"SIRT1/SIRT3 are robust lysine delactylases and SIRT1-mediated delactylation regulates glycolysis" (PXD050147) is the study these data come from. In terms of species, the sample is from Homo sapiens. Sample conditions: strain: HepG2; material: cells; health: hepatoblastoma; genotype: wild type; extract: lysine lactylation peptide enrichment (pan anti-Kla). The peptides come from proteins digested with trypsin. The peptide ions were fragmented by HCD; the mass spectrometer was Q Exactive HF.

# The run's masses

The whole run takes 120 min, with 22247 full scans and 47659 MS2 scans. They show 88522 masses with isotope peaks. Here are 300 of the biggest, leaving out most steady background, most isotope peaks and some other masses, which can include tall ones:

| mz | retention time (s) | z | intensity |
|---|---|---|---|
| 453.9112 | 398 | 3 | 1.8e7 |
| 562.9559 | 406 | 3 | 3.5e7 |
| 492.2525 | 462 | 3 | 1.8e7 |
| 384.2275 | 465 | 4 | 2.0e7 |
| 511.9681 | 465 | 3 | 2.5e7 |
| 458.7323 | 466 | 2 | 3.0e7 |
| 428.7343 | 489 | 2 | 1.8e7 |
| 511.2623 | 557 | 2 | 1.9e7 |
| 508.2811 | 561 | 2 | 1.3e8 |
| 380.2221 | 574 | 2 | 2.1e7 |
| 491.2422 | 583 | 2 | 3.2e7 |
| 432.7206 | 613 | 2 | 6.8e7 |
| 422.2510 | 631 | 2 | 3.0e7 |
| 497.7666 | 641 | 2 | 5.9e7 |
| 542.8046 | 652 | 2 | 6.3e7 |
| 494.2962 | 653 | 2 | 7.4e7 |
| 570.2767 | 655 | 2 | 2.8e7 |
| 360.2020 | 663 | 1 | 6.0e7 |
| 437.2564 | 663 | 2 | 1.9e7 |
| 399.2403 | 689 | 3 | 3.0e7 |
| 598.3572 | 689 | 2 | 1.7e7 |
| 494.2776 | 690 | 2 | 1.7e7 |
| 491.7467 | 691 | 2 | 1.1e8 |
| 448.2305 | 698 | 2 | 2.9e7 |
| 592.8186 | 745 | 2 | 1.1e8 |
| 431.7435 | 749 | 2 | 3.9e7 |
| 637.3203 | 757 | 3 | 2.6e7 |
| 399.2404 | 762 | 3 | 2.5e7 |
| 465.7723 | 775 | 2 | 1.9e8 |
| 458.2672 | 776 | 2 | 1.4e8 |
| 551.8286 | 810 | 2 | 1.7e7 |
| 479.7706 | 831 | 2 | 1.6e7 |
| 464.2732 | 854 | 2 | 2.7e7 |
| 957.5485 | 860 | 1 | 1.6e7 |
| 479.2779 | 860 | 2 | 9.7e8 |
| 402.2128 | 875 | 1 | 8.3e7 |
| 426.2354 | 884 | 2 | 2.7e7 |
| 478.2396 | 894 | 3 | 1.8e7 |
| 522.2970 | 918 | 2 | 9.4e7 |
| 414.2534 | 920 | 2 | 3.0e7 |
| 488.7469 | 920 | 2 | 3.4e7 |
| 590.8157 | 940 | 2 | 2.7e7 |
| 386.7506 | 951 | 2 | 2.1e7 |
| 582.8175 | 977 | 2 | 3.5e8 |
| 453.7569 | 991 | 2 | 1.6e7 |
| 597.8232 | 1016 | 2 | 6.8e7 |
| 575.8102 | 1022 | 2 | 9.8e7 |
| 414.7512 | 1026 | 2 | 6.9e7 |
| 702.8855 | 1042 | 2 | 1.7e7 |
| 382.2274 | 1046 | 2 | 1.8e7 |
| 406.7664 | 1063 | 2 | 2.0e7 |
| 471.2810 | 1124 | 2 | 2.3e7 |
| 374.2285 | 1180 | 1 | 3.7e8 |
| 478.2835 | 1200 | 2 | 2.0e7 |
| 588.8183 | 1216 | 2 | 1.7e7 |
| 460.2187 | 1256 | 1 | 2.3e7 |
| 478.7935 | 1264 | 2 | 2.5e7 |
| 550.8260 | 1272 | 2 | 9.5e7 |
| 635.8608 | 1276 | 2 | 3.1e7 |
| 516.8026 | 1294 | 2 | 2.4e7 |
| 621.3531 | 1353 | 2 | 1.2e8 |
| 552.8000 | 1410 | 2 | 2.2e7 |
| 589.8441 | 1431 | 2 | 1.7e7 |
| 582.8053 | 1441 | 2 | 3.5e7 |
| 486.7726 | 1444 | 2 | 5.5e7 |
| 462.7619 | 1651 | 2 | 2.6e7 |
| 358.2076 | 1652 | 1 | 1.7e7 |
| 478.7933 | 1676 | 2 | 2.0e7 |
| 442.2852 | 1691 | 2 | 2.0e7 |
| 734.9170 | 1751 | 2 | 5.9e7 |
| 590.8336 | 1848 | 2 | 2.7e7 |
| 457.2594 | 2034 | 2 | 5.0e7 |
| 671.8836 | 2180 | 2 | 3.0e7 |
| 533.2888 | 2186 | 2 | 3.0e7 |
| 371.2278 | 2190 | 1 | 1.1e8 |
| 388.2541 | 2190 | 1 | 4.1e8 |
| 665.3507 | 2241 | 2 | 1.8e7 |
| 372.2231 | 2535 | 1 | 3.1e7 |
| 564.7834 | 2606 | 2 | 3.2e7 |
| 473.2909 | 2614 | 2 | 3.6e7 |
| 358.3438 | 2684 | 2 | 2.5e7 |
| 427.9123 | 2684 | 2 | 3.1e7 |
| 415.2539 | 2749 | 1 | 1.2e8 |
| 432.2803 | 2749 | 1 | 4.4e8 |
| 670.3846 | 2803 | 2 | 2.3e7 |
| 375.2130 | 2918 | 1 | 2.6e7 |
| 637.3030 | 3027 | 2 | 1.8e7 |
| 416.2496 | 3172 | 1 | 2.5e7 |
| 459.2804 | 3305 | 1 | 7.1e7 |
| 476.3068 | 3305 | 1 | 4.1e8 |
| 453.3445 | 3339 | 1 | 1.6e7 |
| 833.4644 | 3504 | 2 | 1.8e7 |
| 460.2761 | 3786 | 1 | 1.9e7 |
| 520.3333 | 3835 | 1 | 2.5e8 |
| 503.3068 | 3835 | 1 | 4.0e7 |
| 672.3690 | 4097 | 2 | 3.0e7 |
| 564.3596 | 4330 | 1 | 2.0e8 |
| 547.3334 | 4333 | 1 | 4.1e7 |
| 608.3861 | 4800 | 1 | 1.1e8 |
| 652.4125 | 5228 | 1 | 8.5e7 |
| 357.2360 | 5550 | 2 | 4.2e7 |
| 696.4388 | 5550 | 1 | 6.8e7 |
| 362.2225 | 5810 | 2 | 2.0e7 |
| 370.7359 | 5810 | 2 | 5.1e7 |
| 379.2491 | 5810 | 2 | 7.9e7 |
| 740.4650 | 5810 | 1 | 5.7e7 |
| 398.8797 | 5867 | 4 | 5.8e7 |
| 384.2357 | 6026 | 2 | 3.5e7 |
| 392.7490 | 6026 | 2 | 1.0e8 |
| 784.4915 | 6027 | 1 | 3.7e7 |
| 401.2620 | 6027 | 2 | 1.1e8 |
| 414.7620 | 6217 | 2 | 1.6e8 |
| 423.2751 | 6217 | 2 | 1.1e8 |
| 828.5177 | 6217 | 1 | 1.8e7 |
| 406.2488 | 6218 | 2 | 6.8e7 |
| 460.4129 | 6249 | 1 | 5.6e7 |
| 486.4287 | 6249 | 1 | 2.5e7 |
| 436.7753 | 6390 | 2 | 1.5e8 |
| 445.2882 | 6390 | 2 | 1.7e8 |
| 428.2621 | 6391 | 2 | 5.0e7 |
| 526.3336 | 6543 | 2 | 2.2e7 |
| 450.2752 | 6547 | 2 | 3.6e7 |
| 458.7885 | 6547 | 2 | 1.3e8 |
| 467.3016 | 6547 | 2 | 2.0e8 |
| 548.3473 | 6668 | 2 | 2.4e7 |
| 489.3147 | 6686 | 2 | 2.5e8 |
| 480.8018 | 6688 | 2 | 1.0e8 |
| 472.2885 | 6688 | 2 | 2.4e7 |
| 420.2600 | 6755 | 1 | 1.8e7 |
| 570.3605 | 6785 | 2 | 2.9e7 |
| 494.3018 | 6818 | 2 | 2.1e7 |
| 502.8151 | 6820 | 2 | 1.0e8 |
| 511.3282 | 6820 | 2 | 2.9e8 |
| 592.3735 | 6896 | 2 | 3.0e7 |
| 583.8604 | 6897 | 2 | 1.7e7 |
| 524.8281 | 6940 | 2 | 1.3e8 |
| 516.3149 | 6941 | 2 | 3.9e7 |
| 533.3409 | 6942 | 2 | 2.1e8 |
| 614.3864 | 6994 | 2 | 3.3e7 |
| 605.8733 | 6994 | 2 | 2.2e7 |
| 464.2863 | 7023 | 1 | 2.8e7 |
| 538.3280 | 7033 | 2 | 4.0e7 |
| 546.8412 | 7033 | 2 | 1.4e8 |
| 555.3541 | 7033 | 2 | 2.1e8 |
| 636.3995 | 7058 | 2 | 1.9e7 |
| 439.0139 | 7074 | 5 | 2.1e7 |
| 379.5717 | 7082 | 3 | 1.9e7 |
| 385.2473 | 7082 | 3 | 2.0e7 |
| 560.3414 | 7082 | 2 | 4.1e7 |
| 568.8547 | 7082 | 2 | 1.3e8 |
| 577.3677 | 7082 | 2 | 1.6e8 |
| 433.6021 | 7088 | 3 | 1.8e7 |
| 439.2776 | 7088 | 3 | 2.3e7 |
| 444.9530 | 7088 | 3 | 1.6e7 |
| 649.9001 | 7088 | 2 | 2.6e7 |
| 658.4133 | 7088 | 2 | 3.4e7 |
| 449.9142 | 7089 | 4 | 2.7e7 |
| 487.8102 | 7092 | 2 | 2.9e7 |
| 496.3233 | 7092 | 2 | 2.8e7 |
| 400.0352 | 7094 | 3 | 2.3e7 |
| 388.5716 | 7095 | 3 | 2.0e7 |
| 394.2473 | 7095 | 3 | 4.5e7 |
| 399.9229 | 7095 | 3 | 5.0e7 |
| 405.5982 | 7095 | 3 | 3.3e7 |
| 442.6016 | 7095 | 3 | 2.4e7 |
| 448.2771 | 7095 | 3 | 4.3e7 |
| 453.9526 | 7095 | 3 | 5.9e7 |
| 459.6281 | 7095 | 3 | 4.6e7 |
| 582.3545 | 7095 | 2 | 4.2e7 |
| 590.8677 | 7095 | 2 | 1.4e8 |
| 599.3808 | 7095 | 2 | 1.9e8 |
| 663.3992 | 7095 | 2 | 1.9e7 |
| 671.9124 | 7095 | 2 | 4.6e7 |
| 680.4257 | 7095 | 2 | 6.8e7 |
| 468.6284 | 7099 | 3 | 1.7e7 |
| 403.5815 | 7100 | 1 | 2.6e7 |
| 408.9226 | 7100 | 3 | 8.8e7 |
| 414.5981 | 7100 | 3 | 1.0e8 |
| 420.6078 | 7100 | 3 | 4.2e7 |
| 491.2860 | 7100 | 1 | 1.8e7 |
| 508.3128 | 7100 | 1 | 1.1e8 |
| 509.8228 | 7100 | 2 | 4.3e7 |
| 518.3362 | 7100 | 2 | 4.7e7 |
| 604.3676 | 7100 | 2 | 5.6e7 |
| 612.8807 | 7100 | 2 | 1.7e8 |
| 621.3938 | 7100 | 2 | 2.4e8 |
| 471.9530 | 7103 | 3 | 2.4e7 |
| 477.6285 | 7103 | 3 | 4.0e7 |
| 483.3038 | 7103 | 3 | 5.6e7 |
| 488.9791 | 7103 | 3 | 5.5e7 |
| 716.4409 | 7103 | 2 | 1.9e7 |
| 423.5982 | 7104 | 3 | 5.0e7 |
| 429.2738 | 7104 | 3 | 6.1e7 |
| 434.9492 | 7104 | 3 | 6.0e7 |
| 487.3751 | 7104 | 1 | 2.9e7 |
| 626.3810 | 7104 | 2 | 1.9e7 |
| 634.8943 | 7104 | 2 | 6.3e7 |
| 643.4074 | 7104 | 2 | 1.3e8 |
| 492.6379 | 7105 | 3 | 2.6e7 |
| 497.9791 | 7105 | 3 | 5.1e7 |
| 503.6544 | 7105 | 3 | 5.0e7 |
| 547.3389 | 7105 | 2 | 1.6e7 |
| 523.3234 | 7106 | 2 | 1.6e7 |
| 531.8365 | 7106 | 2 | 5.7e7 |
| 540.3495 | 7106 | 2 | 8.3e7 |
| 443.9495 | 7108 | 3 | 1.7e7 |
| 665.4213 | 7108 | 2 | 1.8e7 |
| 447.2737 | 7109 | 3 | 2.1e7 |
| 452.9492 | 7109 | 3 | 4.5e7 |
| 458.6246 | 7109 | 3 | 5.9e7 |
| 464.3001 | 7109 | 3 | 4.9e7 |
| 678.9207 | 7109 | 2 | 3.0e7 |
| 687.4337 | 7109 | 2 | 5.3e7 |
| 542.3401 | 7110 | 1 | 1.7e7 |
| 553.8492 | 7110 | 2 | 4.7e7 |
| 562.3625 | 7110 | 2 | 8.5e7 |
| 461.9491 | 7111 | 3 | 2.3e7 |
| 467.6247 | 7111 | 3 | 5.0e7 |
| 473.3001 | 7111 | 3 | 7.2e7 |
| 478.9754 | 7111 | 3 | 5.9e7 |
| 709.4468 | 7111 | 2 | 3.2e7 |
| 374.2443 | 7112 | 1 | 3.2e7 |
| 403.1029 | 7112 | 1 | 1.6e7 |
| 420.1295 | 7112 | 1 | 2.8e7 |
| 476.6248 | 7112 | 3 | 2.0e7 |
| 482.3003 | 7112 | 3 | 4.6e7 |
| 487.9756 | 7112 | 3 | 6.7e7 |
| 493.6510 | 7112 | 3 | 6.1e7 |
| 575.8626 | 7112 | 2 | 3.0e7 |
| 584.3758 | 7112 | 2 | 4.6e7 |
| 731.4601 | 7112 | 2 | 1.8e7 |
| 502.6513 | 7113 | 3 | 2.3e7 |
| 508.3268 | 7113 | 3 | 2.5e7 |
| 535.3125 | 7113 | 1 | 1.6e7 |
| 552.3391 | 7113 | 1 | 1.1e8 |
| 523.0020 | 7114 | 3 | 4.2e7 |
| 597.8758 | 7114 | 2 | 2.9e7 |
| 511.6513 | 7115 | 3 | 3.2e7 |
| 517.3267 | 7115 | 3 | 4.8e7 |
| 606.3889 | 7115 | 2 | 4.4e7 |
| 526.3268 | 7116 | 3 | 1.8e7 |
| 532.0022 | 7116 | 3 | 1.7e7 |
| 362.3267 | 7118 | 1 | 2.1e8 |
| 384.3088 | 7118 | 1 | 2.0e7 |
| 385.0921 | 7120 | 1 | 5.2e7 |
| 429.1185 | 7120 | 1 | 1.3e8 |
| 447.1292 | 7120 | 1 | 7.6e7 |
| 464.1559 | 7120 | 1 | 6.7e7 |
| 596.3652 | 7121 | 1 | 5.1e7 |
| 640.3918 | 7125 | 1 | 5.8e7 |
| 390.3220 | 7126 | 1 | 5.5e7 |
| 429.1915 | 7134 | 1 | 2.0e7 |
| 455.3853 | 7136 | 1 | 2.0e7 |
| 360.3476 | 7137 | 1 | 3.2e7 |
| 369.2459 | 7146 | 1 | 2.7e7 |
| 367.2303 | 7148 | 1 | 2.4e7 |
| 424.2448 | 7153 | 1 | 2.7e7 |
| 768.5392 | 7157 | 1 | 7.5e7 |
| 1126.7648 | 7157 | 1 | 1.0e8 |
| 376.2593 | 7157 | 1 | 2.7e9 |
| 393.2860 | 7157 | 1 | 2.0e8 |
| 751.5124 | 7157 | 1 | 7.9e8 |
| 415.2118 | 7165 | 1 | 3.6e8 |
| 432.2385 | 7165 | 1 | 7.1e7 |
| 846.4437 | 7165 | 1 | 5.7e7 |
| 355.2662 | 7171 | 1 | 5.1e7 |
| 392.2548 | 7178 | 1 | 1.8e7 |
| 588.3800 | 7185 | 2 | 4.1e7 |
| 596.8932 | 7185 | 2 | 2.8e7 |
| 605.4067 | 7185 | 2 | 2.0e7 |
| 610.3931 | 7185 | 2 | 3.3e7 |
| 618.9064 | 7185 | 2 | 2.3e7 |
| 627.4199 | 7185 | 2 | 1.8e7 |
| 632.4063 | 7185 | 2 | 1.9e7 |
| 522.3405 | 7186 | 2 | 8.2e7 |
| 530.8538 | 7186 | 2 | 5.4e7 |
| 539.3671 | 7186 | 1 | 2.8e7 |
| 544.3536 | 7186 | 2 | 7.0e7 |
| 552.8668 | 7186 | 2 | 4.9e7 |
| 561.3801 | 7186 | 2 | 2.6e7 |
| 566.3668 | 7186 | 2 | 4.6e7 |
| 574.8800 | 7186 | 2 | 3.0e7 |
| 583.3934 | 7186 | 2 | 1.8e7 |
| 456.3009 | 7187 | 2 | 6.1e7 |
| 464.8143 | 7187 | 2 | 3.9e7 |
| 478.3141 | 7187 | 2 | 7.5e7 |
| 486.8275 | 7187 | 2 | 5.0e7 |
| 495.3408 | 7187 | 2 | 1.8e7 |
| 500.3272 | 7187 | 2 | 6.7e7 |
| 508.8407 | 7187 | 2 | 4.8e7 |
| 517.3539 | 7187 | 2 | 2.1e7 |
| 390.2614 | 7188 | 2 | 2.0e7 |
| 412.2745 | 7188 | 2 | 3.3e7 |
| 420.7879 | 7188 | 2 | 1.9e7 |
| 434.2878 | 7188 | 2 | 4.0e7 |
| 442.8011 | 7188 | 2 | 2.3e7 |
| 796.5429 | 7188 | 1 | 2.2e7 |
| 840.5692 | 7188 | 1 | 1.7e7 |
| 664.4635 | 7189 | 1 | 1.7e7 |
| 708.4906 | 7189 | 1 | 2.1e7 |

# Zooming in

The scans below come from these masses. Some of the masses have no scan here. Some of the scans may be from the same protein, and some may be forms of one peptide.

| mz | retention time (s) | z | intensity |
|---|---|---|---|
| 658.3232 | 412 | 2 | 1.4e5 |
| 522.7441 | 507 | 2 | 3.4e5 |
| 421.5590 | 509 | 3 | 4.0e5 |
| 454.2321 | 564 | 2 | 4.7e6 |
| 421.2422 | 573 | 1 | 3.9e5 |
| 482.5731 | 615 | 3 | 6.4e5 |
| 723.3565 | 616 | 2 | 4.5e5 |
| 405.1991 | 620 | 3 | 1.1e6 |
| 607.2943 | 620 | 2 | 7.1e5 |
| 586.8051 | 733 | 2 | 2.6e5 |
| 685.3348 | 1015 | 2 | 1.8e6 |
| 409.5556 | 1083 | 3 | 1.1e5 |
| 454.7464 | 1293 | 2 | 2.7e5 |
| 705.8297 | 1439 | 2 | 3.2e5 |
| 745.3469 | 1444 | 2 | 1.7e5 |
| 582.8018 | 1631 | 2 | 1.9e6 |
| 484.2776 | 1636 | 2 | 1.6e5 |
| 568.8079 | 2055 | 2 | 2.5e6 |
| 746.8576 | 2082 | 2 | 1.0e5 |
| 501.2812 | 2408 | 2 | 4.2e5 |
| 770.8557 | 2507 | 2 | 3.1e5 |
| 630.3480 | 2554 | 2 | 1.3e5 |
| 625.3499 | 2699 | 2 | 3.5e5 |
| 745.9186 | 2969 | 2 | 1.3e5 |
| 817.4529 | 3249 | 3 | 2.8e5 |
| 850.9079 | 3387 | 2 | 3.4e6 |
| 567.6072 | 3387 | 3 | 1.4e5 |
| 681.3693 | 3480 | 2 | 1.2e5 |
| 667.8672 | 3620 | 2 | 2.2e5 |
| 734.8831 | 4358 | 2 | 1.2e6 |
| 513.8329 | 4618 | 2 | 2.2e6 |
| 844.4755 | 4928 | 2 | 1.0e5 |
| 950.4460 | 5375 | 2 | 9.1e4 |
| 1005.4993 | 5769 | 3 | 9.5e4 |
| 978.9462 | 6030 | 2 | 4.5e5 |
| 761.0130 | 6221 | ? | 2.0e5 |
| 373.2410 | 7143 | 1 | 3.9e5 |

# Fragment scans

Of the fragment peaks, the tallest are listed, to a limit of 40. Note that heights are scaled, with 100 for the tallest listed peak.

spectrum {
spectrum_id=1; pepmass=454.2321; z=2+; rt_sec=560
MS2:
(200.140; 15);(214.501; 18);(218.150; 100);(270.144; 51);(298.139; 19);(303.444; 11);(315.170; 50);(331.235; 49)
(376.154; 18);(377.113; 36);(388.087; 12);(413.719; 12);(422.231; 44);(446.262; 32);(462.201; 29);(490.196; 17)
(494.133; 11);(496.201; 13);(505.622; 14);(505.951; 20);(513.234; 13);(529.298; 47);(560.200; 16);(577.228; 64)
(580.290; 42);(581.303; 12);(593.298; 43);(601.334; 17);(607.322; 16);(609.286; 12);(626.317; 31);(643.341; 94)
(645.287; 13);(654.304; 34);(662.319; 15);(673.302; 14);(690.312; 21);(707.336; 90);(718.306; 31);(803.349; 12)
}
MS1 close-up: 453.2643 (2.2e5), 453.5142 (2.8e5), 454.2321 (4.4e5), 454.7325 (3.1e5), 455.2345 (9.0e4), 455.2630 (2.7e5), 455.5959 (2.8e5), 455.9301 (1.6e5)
Peak annotations:
* 218.150 = y_2
* 331.235 = y_3
* 446.262 = y_4
* 593.298 = y_5
* 707.336 = y_6
* 315.170 = b_2
* 462.201 = b_3
* 577.228 = b_4
* 690.312 = b_5
* 200.140 = y_2-H2O
* 529.298 = y_5-CH4SO
* 643.341 = y_6-CH4SO
* 298.139 = b_2-NH3
* 513.234 = b_4-CH4SO
* 560.200 = b_4-NH3
* 626.317 = b_5-CH4SO
* 662.319 = a_5
* 422.231 = precursor-CH4SO++
* 376.154 = internal-M(ox)DL
* 377.113 = internal-NM(ox)D
* 490.196 = internal-NM(ox)DL
Top candidate: K(lac)NM(ox)DLAK (0.90)
Protein: Chromodomain Y-like protein (CDYL, Q9Y232)

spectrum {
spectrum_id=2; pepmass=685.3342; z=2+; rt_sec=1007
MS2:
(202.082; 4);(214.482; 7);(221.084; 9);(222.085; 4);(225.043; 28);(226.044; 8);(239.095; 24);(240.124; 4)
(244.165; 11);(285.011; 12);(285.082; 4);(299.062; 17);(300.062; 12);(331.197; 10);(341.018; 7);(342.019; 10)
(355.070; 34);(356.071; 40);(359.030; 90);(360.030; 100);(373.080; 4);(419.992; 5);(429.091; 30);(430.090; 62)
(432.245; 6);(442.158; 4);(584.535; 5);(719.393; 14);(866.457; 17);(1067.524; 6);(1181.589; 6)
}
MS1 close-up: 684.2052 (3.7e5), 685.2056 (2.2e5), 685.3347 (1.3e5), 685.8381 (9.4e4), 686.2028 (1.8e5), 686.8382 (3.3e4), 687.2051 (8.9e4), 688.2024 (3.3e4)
Peak annotations:
* 244.165 = y_2
* 331.197 = y_3
* 432.245 = y_4
* 719.393 = y_6
* 866.457 = y_7
* 1181.589 = y_10
Top candidate: STNSNFSK(lac)TSPK (0.40); other (0.60)
Protein: Chromodomain Y-like protein (CDYL, Q9Y232), if the peptide is right

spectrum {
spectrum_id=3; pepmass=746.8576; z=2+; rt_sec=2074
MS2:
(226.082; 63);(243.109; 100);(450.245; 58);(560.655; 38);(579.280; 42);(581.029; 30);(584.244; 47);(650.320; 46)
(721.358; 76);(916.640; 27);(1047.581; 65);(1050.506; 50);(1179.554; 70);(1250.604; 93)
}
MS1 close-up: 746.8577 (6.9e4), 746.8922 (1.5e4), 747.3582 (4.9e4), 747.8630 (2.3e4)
Peak annotations:
* 450.245 = y_3
* 579.280 = y_4
* 650.320 = y_5
* 721.358 = y_6
* 1050.506 = y_8
* 1179.554 = y_9
* 1250.604 = y_10
* 243.109 = b_2
* 226.082 = b_2-NH3
Top candidate: NQAEEK(lac)AAEQFR (0.90)
Protein: G patch domain-containing protein 11 (GPATCH11, Q8N954)

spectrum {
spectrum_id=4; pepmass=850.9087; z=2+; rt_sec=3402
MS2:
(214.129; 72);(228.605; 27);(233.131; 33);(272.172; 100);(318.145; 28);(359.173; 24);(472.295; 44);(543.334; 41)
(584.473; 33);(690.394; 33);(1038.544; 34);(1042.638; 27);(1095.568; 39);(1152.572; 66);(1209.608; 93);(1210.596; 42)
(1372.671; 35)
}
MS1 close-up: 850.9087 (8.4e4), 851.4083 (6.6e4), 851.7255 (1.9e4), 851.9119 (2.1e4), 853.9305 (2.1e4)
Peak annotations:
* 272.172 = y_2
* 472.295 = y_3
* 543.334 = y_4
* 690.394 = y_5
* 1038.544 = y_8
* 1095.568 = y_9
* 1152.572 = y_10
* 1209.608 = y_11
* 1372.671 = y_12
* 318.145 = internal-GPY
Top candidate: SSGPYGGGGQYFAK(lac)PR (0.90)
Protein: Heterogeneous nuclear ribonucleoprotein A1 (HNRNPA1, P09651)

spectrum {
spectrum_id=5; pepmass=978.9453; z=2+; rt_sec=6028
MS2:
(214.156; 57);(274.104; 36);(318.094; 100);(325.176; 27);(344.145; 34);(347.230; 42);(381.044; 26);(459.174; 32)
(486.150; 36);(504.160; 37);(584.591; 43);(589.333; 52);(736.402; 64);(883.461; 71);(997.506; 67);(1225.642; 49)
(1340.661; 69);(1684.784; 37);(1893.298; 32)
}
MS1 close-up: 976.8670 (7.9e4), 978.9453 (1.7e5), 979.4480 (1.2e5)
Peak annotations:
* 347.230 = y_2
* 589.333 = y_4
* 736.402 = y_5
* 883.461 = y_6
* 997.506 = y_7
* 1225.642 = y_9
* 1340.661 = y_10
* 274.104 = b_3
* 504.160 = b_5
* 486.150 = b_5-H2O
* 318.094 = internal-SDD
* 344.145 = internal-DDL
* 459.174 = internal-DDLD
Top candidate: DASDDLDDLNFFNQK(lac)K (0.85); DASDDLDDLNFFNQKK(lac) (0.05)
Protein: Eukaryotic translation initiation factor 2 subunit 2 (EIF2S2, P20042)

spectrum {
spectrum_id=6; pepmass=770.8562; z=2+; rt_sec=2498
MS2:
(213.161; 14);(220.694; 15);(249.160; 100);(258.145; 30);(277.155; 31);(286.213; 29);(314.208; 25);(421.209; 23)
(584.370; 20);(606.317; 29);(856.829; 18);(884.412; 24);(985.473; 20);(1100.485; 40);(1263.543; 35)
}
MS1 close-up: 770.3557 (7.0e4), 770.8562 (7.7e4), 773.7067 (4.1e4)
Peak annotations:
* 606.317 = y_5
* 884.412 = y_7
* 985.473 = y_8
* 1100.485 = y_9
* 1263.543 = y_10
* 277.155 = b_2
* 249.160 = a_2
Top candidate: LYYDTDYGSK(lac)SR picked at isotope +1 (0.40); other (0.60)
Protein: Something about silencing protein 10 (UTP3, Q9NQZ2), if the peptide is right

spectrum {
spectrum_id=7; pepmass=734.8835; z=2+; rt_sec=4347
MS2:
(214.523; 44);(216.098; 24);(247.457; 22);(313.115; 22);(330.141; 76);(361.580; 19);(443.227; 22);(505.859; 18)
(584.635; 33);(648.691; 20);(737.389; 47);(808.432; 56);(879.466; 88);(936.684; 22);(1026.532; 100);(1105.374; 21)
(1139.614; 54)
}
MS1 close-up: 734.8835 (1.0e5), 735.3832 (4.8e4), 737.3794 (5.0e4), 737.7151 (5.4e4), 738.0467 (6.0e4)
Peak annotations:
* 737.389 = y_5
* 808.432 = y_6
* 879.466 = y_7
* 1026.532 = y_8
* 1139.614 = y_9
* 330.141 = b_3
* 443.227 = b_4
* 313.115 = b_3-NH3
* 216.098 = internal-SQ
Top candidate: NSQLFAASQK(lac)FR (0.40); other (0.60)
Protein: Chromodomain Y-like protein (CDYL, Q9Y232), if the peptide is right

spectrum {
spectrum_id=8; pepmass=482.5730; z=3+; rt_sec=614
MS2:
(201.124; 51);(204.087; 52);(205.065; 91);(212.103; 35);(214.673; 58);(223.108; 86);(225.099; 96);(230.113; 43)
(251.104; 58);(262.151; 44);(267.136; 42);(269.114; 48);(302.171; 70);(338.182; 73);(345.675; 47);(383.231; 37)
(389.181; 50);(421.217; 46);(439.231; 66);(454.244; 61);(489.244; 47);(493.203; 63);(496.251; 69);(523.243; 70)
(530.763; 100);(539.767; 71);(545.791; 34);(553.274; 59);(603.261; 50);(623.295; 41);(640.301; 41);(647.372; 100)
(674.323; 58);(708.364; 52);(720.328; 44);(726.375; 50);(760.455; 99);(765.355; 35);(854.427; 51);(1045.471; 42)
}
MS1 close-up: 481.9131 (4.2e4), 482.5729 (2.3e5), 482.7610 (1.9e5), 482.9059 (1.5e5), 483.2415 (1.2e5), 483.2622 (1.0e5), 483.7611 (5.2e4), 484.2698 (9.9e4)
Peak annotations:
* 269.114 = y_2
* 493.203 = y_4
* 720.328 = y_6
* 1045.471 = y_9
* 523.243 = y_9++
* 623.295 = y_10++
* 201.124 = b_2
* 726.375 = b_6
* 545.791 = b_9++
* 251.104 = y_2-H2O
* 603.261 = y_5-H2O
* 383.231 = b_3-H2O
* 708.364 = b_6-H2O
* 421.217 = internal-TK(lac)H-H2O
* 439.231 = internal-TK(lac)H
Top candidate: VTK(lac)HSTVQHSYS (0.75); other (0.25)
Protein: Desmoglein-2 (DSG2, Q14126), if the peptide is right

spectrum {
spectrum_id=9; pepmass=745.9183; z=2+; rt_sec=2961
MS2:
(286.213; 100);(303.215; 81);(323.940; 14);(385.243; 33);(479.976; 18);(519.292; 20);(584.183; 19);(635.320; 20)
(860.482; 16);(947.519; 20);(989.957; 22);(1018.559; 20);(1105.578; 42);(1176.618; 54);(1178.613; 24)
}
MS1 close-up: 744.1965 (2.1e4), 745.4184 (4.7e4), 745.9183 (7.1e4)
Peak annotations:
* 303.215 = y_2
* 519.292 = y_4
* 860.482 = y_7
* 947.519 = y_8
* 1018.559 = y_9
* 1105.578 = y_10
* 1176.618 = y_11
* 385.243 = b_3
* 286.213 = a_2
Top candidate: K(lac)LASASLLDTDKR picked at isotope +1 (0.90)
Protein: Protein AATF (AATF, Q9NY61)

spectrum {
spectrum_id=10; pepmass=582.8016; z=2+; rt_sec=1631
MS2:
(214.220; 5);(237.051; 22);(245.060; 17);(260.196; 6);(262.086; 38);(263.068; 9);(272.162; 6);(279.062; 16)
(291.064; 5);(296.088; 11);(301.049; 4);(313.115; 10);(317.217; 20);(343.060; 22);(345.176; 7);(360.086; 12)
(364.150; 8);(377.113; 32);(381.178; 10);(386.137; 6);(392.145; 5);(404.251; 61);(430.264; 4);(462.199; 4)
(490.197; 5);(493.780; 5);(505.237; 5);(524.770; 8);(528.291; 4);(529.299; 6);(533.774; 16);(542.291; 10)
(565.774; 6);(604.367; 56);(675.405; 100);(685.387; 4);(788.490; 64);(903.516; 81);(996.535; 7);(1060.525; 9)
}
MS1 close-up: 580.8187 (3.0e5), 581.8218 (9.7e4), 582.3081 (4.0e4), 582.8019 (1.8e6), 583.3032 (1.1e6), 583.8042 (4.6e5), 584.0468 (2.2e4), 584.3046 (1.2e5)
Peak annotations:
* 260.196 = y_2
* 317.217 = y_3
* 404.251 = y_4
* 604.367 = y_5
* 675.405 = y_6
* 788.490 = y_7
* 903.516 = y_8
* 262.086 = b_2
* 377.113 = b_3
* 490.197 = b_4
* 381.178 = b_6++
* 245.060 = b_2-NH3
* 313.115 = b_3-CH4SO
* 360.086 = b_3-NH3
* 462.199 = a_4
* 263.068 = internal-M(ox)D
* 272.162 = internal-AK(lac)
* 345.176 = internal-K(lac)SG
Top candidate: NM(ox)DLAK(lac)SGIK (0.90)
Protein: Chromodomain Y-like protein (CDYL, Q9Y232)

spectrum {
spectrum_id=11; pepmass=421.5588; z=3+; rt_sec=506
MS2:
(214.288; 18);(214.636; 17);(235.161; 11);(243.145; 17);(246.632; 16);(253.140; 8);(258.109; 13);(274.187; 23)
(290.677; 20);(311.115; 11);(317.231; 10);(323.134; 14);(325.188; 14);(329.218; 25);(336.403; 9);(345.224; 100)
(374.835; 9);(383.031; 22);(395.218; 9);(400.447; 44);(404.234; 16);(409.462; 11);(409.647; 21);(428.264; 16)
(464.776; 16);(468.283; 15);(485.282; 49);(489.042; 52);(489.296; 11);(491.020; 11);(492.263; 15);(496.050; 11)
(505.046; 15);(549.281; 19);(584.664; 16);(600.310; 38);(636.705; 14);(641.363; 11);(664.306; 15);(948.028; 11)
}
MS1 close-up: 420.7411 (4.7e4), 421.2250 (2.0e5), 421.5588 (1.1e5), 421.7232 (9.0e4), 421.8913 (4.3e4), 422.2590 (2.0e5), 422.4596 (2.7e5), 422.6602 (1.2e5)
Peak annotations:
* 274.187 = y_2
* 345.224 = y_3
* 492.263 = y_4
* 246.632 = y_4++
* 549.281 = y_5
* 664.306 = y_6
* 329.218 = b_2
* 428.264 = y_4-CH4SO
* 214.636 = y_4-CH4SO++
* 485.282 = y_5-CH4SO
* 600.310 = y_6-CH4SO
* 290.677 = b_5-H2O++
Top candidate: K(lac)KPATDGM(ox)AVR picked at isotope +1 (0.50); KK(lac)PATDGM(ox)AVR picked at isotope +1 (0.20); other (0.30)
Protein: Isoform 2 of Histone deacetylase complex subunit SAP130 (SAP130, Q9H0E3-2), if the peptide is right

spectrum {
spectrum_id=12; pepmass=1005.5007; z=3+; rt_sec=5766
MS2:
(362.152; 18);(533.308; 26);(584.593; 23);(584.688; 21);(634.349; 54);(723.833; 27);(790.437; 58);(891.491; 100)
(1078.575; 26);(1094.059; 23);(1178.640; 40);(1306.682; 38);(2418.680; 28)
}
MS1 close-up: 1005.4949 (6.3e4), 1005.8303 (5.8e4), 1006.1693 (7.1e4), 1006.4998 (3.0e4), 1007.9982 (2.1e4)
Peak annotations:
* 533.308 = y_4
* 634.349 = y_5
* 790.437 = y_7
* 891.491 = y_8
* 1178.640 = y_11
* 1306.682 = y_12
Top candidate: GTSPFM(ox)DALTANGTTNIQTSVTGVTASK(lac)R (0.40); other (0.60)
Protein: Chromodomain Y-like protein (CDYL, Q9Y232), if the peptide is right

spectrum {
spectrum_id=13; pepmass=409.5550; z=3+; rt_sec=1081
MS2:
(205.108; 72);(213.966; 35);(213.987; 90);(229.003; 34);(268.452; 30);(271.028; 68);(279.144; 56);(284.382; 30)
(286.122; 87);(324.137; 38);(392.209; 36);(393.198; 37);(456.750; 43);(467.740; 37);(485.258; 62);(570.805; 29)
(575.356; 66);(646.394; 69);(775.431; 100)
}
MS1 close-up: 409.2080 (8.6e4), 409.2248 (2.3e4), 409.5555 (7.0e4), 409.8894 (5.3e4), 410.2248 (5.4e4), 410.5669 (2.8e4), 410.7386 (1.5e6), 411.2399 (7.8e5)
Peak annotations:
* 575.356 = y_4
* 646.394 = y_5
* 775.431 = y_6
* 456.750 = y_7++
* 485.258 = y_8++
Top candidate: SGIGHEASLK(lac)R (0.80); other (0.20)
Protein: G patch domain-containing protein 11 (GPATCH11, Q8N954), if the peptide is right

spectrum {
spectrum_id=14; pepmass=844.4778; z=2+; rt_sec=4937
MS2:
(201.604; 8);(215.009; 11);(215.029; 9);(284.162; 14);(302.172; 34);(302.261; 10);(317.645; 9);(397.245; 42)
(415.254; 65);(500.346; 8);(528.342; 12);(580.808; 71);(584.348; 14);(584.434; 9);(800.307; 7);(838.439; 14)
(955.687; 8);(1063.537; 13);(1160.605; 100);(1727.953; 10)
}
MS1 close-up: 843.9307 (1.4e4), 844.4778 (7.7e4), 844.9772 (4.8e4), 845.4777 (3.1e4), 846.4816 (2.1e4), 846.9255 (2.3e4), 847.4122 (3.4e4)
Peak annotations:
* 838.439 = y_8
* 1063.537 = y_10
* 1160.605 = y_11
* 580.808 = y_11++
* 302.172 = b_2
* 415.254 = b_3
* 528.342 = b_4
* 284.162 = b_2-H2O
* 397.245 = b_3-H2O
* 500.346 = a_4
Top candidate: K(lac)TLIPPQPPDVASPR (0.40); other (0.60)
Protein: Isoform 2 of Histone deacetylase complex subunit SAP130 (SAP130, Q9H0E3-2), if the peptide is right

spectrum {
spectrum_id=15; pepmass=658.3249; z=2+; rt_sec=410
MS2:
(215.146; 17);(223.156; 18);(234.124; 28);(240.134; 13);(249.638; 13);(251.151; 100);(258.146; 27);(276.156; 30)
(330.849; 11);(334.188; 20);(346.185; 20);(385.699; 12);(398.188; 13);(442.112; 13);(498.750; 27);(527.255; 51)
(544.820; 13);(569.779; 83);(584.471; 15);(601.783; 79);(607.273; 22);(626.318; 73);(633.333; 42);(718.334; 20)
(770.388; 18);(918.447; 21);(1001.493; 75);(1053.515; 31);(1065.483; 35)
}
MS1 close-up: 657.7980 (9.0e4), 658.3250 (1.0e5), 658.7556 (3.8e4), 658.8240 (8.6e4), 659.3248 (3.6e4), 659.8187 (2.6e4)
Peak annotations:
* 276.156 = y_2
* 718.334 = y_6
* 918.447 = y_7
* 1065.483 = y_8
* 601.783 = y_9++
* 251.151 = b_2
* 398.188 = b_3
* 258.146 = y_2-H2O
* 1001.493 = y_8-CH4SO
* 569.779 = y_9-CH4SO++
* 334.188 = b_3-CH4SO
* 223.156 = a_2
* 626.318 = precursor-CH4SO++
Top candidate: IHM(ox)K(lac)NQAEEK (0.90)
Protein: G patch domain-containing protein 11 (GPATCH11, Q8N954)

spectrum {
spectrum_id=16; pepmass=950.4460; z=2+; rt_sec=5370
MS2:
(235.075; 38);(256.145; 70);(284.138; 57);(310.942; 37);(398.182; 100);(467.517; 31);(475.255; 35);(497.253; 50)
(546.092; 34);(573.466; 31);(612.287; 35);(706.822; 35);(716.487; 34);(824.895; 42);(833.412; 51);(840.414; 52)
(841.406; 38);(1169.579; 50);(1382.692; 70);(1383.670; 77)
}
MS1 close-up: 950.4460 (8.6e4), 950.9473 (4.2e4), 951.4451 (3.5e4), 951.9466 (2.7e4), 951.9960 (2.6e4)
Peak annotations:
* 840.414 = y_7
* 1169.579 = y_10
* 1382.692 = y_12
* 833.412 = y_14++
* 235.075 = b_2
* 824.895 = y_14-NH3++
* 398.182 = internal-PWN
* 497.253 = internal-PWNV
Top candidate: SM(ox)PWNVDTLSK(lac)DGFSK (0.25); SM(ox)PWNVDTLSKDGFSK(lac) (0.15); other (0.60)
Protein: Hsp90 co-chaperone Cdc37 (CDC37, Q16543), if the peptide is right

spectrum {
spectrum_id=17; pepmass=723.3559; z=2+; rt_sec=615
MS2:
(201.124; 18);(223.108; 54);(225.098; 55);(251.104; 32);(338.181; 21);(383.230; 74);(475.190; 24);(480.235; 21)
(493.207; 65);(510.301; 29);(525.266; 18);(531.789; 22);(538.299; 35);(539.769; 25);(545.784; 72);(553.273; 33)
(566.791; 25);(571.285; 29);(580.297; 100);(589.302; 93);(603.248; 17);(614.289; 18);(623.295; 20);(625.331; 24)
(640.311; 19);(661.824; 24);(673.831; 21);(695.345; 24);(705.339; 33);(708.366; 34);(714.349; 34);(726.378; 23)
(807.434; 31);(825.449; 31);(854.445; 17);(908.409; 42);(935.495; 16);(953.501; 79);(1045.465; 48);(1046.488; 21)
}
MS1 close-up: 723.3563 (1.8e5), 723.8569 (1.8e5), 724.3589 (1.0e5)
Peak annotations:
* 493.207 = y_4
* 908.409 = y_8
* 1045.465 = y_9
* 623.295 = y_10++
* 673.831 = y_11++
* 201.124 = b_2
* 538.299 = b_4
* 625.331 = b_5
* 726.378 = b_6
* 825.449 = b_7
* 953.501 = b_8
* 545.784 = b_9++
* 589.302 = b_10++
* 251.104 = y_2-H2O
* 475.190 = y_4-H2O
* 603.248 = y_5-H2O
* 614.289 = y_10-H2O++
* 383.230 = b_3-H2O
* 708.366 = b_6-H2O
* 807.434 = b_7-H2O
* 935.495 = b_8-H2O
* 580.297 = b_10-H2O++
* 661.824 = b_11-H2O++
* 510.301 = a_4
* 714.349 = precursor-H2O++
* 225.098 = internal-HS
* 338.181 = internal-K(lac)H
Top candidate: VTK(lac)HSTVQHSYS (0.90)
Protein: Desmoglein-2 (DSG2, Q14126)

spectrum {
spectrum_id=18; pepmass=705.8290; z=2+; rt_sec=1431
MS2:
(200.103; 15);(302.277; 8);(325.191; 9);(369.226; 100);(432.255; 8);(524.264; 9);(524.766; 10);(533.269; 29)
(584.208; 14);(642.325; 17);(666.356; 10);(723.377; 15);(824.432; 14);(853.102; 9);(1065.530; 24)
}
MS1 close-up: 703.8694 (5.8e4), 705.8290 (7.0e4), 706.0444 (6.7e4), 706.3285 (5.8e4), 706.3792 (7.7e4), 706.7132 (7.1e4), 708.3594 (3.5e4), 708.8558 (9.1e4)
Peak annotations:
* 432.255 = y_3
* 666.356 = y_5
* 824.432 = y_7
* 1065.530 = y_10
* 533.269 = y_10++
* 524.264 = y_10-H2O++
* 524.766 = y_10-H2O++ isotope
Top candidate: ESEPGSSASFGK(lac)R (0.40); other (0.60)
Protein: mRNA-capping enzyme (RNGTT, O60942), if the peptide is right

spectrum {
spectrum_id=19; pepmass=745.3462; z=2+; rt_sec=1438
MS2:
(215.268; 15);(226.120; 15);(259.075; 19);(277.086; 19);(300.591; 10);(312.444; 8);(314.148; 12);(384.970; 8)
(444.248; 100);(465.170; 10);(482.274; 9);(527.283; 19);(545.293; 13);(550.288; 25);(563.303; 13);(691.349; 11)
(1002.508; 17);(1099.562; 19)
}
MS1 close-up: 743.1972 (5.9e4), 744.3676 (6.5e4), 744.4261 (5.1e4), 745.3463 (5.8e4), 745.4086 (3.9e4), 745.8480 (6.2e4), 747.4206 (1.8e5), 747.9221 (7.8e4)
Peak annotations:
* 563.303 = y_4
* 1002.508 = y_8
* 1099.562 = y_9
* 550.288 = y_9++
* 277.086 = b_2
* 545.293 = y_4-H2O
* 259.075 = b_2-H2O
Top candidate: EM(ox)NPPDNIK(lac)DTK (0.35); other (0.65)
Protein: Interleukin-18 (IL18, Q14116), if the peptide is right

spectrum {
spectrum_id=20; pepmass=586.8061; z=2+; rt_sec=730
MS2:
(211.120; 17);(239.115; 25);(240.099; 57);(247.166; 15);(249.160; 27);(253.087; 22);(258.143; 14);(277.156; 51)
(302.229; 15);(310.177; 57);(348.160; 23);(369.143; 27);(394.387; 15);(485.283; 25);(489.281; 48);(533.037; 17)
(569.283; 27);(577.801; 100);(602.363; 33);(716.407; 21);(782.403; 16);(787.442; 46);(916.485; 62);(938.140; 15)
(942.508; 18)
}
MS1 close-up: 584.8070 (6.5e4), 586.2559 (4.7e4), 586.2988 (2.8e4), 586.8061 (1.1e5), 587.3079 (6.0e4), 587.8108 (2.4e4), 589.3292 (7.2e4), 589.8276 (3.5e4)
Peak annotations:
* 489.281 = y_3
* 602.363 = y_4
* 716.407 = y_5
* 787.442 = y_6
* 916.485 = y_7
* 239.115 = b_2-H2O
* 240.099 = b_2-NH3
* 369.143 = b_3-NH3
* 577.801 = precursor-H2O++
Top candidate: QQEANLK(lac)NR (0.90)
Protein: G patch domain-containing protein 11 (GPATCH11, Q8N954)

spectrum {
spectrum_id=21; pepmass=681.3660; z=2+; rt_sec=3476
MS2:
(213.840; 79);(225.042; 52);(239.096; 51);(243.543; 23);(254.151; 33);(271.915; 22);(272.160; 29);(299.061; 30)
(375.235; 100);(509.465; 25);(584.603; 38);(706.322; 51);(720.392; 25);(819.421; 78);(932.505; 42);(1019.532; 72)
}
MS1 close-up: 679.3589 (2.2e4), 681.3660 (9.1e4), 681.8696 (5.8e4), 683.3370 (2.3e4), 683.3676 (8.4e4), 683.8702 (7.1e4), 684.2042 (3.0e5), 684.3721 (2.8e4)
Peak annotations:
* 375.235 = y_2
* 819.421 = y_6
* 932.505 = y_7
* 1019.532 = y_8
* 272.160 = b_3
* 254.151 = b_3-H2O
Top candidate: LASASLLDTDK(lac)R (0.40); other (0.60)
Protein: Protein AATF (AATF, Q9NY61), if the peptide is right

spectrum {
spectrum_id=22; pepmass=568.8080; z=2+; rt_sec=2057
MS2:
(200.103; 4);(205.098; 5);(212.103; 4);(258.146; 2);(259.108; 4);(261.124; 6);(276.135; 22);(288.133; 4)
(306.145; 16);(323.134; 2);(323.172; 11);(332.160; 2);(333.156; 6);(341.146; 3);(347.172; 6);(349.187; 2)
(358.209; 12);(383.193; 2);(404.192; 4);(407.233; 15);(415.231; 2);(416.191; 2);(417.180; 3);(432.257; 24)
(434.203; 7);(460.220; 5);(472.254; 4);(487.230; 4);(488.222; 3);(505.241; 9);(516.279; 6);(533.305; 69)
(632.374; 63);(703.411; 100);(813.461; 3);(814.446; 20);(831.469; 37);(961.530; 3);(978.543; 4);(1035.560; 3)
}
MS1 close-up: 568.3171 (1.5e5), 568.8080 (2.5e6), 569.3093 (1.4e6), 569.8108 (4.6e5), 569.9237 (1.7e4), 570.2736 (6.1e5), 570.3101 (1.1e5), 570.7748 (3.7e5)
Peak annotations:
* 432.257 = y_3
* 533.305 = y_4
* 632.374 = y_5
* 703.411 = y_6
* 831.469 = y_7
* 978.543 = y_8
* 1035.560 = y_9
* 306.145 = b_3
* 434.203 = b_4
* 505.241 = b_5
* 358.209 = y_2-NH3
* 415.231 = y_3-NH3
* 516.279 = y_4-NH3
* 813.461 = y_7-H2O
* 814.446 = y_7-NH3
* 407.233 = y_7-H2O++
* 288.133 = b_3-H2O
* 416.191 = b_4-H2O
* 417.180 = b_4-NH3
* 487.230 = b_5-H2O
* 200.103 = internal-QA
* 205.098 = internal-GF
* 258.146 = internal-GK(lac)
* 276.135 = internal-FQ
* 333.156 = internal-GFQ
* 347.172 = internal-FQA
* 404.192 = internal-GFQA
Top candidate: TGFQAVTGK(lac)R (0.90)
Protein: Eukaryotic translation initiation factor 2 subunit 2 (EIF2S2, P20042)

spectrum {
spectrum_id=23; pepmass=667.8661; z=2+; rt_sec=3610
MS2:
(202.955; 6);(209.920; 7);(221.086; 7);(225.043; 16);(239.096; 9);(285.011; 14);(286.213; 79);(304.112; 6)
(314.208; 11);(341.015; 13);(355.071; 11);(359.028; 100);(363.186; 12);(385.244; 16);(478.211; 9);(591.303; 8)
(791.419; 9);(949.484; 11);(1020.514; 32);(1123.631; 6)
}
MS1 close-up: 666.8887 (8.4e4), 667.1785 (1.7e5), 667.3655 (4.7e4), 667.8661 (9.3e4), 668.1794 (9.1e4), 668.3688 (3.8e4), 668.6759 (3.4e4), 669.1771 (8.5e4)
Peak annotations:
* 363.186 = y_3
* 478.211 = y_4
* 591.303 = y_5
* 791.419 = y_7
* 949.484 = y_9
* 1020.514 = y_10
* 314.208 = b_2
* 385.244 = b_3
* 286.213 = a_2
Top candidate: K(lac)LASASLLDTDK picked at isotope +1 (0.90)
Protein: Protein AATF (AATF, Q9NY61)

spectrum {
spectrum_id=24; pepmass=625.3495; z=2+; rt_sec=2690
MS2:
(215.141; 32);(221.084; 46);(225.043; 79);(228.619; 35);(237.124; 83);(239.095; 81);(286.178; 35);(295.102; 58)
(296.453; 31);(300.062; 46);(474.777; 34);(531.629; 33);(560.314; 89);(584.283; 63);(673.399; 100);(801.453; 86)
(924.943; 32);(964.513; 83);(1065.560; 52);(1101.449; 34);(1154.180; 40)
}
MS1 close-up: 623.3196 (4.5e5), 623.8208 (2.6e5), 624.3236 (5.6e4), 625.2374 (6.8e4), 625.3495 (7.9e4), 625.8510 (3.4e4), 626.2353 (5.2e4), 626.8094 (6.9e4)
Peak annotations:
* 560.314 = y_4
* 673.399 = y_5
* 801.453 = y_6
* 964.513 = y_7
* 1065.560 = y_8
* 286.178 = b_3
Top candidate: AITYQIAK(lac)NR (0.75); other (0.25)
Protein: Something about silencing protein 10 (UTP3, Q9NQZ2), if the peptide is right

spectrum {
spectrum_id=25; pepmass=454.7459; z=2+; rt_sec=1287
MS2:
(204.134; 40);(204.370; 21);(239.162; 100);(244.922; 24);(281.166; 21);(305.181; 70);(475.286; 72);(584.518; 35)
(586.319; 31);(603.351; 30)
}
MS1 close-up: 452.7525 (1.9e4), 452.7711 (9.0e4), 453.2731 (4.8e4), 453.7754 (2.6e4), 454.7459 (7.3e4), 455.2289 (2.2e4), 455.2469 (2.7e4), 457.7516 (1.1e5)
Relative to scan 22, this peptide measures about 228.12 Da lighter. Moved by the same mass: scan 22's y_3 to 204.134 (y_2 here), y_4 to 305.181 (y_3 here), y_6 to 475.286 (y_5 here), y_7 to 603.351 (y_6 here).
Peak annotations:
* 204.134 = y_2
* 305.181 = y_3
* 475.286 = y_5
* 603.351 = y_6
* 586.319 = y_6-NH3
Top candidate: TGFQAVTGK (0.99)
Protein: Eukaryotic translation initiation factor 2 subunit 2 (EIF2S2, P20042)

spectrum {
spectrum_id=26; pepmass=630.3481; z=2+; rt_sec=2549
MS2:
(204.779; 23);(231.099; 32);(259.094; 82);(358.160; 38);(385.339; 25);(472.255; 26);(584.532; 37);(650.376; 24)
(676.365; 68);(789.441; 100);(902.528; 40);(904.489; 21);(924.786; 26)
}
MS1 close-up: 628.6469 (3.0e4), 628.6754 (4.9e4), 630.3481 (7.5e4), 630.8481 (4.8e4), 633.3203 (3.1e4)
Peak annotations:
* 676.365 = y_6
* 789.441 = y_7
* 902.528 = y_8
* 259.094 = b_2
* 358.160 = b_3
* 231.099 = a_2
Top candidate: EEVILSK(lac)AGNK (0.30); EEVILSKAGNK(lac) (0.05); other (0.65)
Protein: Outer kinetochore KNL1 complex subunit KNL1 (KNL1, Q8NG31), if the peptide is right

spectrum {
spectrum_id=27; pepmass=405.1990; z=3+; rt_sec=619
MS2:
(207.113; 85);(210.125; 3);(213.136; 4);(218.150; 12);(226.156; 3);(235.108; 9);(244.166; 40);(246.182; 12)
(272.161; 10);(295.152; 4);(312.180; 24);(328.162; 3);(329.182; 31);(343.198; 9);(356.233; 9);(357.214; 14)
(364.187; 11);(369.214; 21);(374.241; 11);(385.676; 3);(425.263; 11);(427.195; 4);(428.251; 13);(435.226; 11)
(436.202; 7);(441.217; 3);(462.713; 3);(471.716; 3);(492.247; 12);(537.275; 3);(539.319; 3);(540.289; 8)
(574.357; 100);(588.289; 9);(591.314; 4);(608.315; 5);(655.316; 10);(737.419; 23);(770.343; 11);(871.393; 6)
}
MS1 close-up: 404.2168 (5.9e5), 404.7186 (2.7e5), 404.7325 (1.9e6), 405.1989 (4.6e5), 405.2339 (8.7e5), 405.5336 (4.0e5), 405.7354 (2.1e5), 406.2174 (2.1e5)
Peak annotations:
* 312.180 = y_2
* 425.263 = y_3
* 213.136 = y_3++
* 540.289 = y_4
* 655.316 = y_5
* 328.162 = y_5++
* 770.343 = y_6
* 385.676 = y_6++
* 871.393 = y_7
* 436.202 = y_7++
* 471.716 = y_8++
* 272.161 = b_2
* 343.198 = b_3
* 295.152 = y_2-NH3
* 427.195 = y_7-H2O++
* 462.713 = y_8-H2O++
* 244.166 = a_2
Top candidate: K(lac)AATDDDLHR (0.90)
Protein: Isoform 2 of Histone deacetylase complex subunit SAP130 (SAP130, Q9H0E3-2) (or a close relative)

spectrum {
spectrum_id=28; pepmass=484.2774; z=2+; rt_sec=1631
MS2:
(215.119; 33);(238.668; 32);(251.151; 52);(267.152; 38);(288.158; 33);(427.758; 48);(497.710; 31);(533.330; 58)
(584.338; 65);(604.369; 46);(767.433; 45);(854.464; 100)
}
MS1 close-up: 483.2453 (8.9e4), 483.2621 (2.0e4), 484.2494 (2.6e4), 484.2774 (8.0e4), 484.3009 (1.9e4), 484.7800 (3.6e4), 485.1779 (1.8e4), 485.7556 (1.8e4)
Peak annotations:
* 533.330 = y_4
* 604.369 = y_5
* 767.433 = y_6
* 854.464 = y_7
* 288.158 = internal-SK(lac)
Top candidate: ISYASK(lac)VK (0.65); ISYASKVK(lac) (0.05); other (0.30)
Protein: FMR1-interacting protein NUFIP2 (NUFIP2, Q7Z417), if the peptide is right

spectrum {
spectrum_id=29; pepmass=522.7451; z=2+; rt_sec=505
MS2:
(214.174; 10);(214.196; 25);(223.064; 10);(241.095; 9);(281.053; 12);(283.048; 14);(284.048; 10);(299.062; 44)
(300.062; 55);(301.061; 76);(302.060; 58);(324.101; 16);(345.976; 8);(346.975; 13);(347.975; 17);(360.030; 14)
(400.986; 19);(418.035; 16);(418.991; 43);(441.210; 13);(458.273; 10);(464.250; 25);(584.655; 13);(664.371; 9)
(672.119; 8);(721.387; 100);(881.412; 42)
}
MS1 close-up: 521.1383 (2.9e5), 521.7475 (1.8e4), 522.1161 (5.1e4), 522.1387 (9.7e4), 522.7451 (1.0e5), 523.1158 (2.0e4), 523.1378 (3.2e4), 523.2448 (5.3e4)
Peak annotations:
* 464.250 = y_4
* 664.371 = y_5
* 721.387 = y_6
* 881.412 = y_7
* 441.210 = y_7++
* 324.101 = b_2
Top candidate: YC(cam)GK(lac)TTSR (0.90)
Protein: Protein AATF (AATF, Q9NY61)

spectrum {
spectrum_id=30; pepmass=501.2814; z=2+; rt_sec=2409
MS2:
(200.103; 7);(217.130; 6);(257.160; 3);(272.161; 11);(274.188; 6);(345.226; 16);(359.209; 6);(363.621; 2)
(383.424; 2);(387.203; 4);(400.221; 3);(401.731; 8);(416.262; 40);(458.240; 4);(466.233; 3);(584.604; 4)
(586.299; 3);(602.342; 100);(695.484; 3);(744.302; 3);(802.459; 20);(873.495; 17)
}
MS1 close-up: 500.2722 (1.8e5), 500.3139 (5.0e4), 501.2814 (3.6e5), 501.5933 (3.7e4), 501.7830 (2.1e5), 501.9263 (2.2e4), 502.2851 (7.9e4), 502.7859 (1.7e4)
Peak annotations:
* 274.188 = y_2
* 345.226 = y_3
* 416.262 = y_4
* 602.342 = y_5
* 802.459 = y_6
* 401.731 = y_6++
* 873.495 = y_7
* 200.103 = b_3
* 400.221 = b_4
* 586.299 = b_5
* 257.160 = y_2-NH3
* 272.161 = internal-AK(lac)
* 359.209 = internal-K(lac)W-CO
* 387.203 = internal-K(lac)W
* 458.240 = internal-AK(lac)W
Top candidate: GAAK(lac)WAAVR (0.90)
Protein: Something about silencing protein 10 (UTP3, Q9NQZ2)

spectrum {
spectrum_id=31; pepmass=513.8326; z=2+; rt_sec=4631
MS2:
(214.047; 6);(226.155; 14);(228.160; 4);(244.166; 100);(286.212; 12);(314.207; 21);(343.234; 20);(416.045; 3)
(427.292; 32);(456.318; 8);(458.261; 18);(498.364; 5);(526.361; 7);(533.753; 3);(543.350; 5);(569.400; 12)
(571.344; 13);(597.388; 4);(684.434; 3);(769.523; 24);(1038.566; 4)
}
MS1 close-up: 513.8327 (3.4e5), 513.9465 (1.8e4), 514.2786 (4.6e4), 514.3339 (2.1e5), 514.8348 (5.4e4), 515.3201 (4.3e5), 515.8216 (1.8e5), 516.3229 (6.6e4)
Peak annotations:
* 244.166 = y_2
* 343.234 = y_3
* 456.318 = y_4
* 569.400 = y_5
* 769.523 = y_6
* 458.261 = b_4
* 571.344 = b_5
* 684.434 = b_6
* 226.155 = y_2-H2O
* 543.350 = a_5
* 286.212 = internal-IK(lac)-CO
* 314.207 = internal-IK(lac)
* 427.292 = internal-IK(lac)I
* 526.361 = internal-K(lac)ILV
Top candidate: SGIK(lac)ILVPK (0.90)
Protein: Chromodomain Y-like protein (CDYL, Q9Y232)

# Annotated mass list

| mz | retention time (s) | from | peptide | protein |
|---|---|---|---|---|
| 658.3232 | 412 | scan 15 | IHM(ox)K(lac)NQAEEK | GPATCH11 |
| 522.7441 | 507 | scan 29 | YC(cam)GK(lac)TTSR | AATF |
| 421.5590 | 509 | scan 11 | K(lac)KPATDGM(ox)AVR picked at isotope +1 (uncertain) | SAP130, if the peptide is right |
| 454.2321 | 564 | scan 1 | K(lac)NM(ox)DLAK | CDYL |
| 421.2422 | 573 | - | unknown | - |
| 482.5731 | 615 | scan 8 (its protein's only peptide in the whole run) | VTK(lac)HSTVQHSYS (uncertain) | DSG2, if the peptide is right (rests on one peptide) |
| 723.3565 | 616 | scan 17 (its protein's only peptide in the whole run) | VTK(lac)HSTVQHSYS | DSG2 (rests on one peptide) |
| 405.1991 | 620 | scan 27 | K(lac)AATDDDLHR | SAP130 (or a close relative) |
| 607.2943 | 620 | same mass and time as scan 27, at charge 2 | K(lac)AATDDDLHR | SAP130 (or a close relative) |
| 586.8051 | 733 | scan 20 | QQEANLK(lac)NR | GPATCH11 |
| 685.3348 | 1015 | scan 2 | STNSNFSK(lac)TSPK (only a guess) | CDYL, if the peptide is right |
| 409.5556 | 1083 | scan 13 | SGIGHEASLK(lac)R (uncertain) | GPATCH11, if the peptide is right |
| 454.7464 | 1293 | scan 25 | TGFQAVTGK | EIF2S2 |
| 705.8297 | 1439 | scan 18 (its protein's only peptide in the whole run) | ESEPGSSASFGK(lac)R (only a guess) | RNGTT, if the peptide is right (rests on one peptide) |
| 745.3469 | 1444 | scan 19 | EM(ox)NPPDNIK(lac)DTK (only a guess) | IL18, if the peptide is right |
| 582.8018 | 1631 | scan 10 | NM(ox)DLAK(lac)SGIK | CDYL |
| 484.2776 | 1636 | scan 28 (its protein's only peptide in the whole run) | ISYASK(lac)VK (uncertain) | NUFIP2, if the peptide is right (rests on one peptide) |
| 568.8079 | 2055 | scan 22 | TGFQAVTGK(lac)R | EIF2S2 |
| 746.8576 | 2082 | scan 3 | NQAEEK(lac)AAEQFR | GPATCH11 |
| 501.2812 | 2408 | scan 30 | GAAK(lac)WAAVR | UTP3 |
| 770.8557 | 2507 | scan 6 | LYYDTDYGSK(lac)SR picked at isotope +1 (only a guess) | UTP3, if the peptide is right |
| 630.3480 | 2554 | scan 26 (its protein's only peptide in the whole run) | EEVILSK(lac)AGNK (only a guess) | KNL1, if the peptide is right (rests on one peptide) |
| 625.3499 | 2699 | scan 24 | AITYQIAK(lac)NR (uncertain) | UTP3, if the peptide is right |
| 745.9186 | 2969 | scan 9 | K(lac)LASASLLDTDKR picked at isotope +1 | AATF |
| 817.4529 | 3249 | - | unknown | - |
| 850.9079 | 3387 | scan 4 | SSGPYGGGGQYFAK(lac)PR | HNRNPA1 |
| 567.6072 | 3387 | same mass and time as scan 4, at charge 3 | SSGPYGGGGQYFAK(lac)PR | HNRNPA1 |
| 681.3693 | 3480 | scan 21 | LASASLLDTDK(lac)R (only a guess) | AATF, if the peptide is right |
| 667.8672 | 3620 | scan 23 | K(lac)LASASLLDTDK picked at isotope +1 | AATF |
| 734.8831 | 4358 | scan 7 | NSQLFAASQK(lac)FR (only a guess) | CDYL, if the peptide is right |
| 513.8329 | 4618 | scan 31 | SGIK(lac)ILVPK | CDYL |
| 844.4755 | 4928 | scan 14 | K(lac)TLIPPQPPDVASPR (only a guess) | SAP130, if the peptide is right |
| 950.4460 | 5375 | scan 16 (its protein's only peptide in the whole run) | SM(ox)PWNVDTLSK(lac)DGFSK (only a guess) | CDC37, if the peptide is right (rests on one peptide) |
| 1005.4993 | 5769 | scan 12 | GTSPFM(ox)DALTANGTTNIQTSVTGVTASK(lac)R (only a guess) | CDYL, if the peptide is right |
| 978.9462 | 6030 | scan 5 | DASDDLDDLNFFNQK(lac)K (site uncertain) | EIF2S2 |
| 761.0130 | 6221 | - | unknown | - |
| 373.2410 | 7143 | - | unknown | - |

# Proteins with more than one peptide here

- Scans 1, 10 and 31: 3 peptides of Chromodomain Y-like protein (CDYL, Q9Y232). These scans cover residues 185-200 of its 598 residues. Scans 2, 7 and 12 may belong here too.
- Scans 3, 15 and 20: 3 peptides of G patch domain-containing protein 11 (GPATCH11, Q8N954). These scans cover residues 65-73 and 157-172 of its 285 residues. Scan 13 may belong here too.
- Scans 5, 22 and 25: 3 peptides of Eukaryotic translation initiation factor 2 subunit 2 (EIF2S2, P20042). These scans cover residues 65-80 and 316-325 of its 333 residues.
- Scans 9, 23 and 29: 3 peptides of Protein AATF (AATF, Q9NY61). These scans cover residues 58-78 of its 560 residues. Scan 21 may belong here too.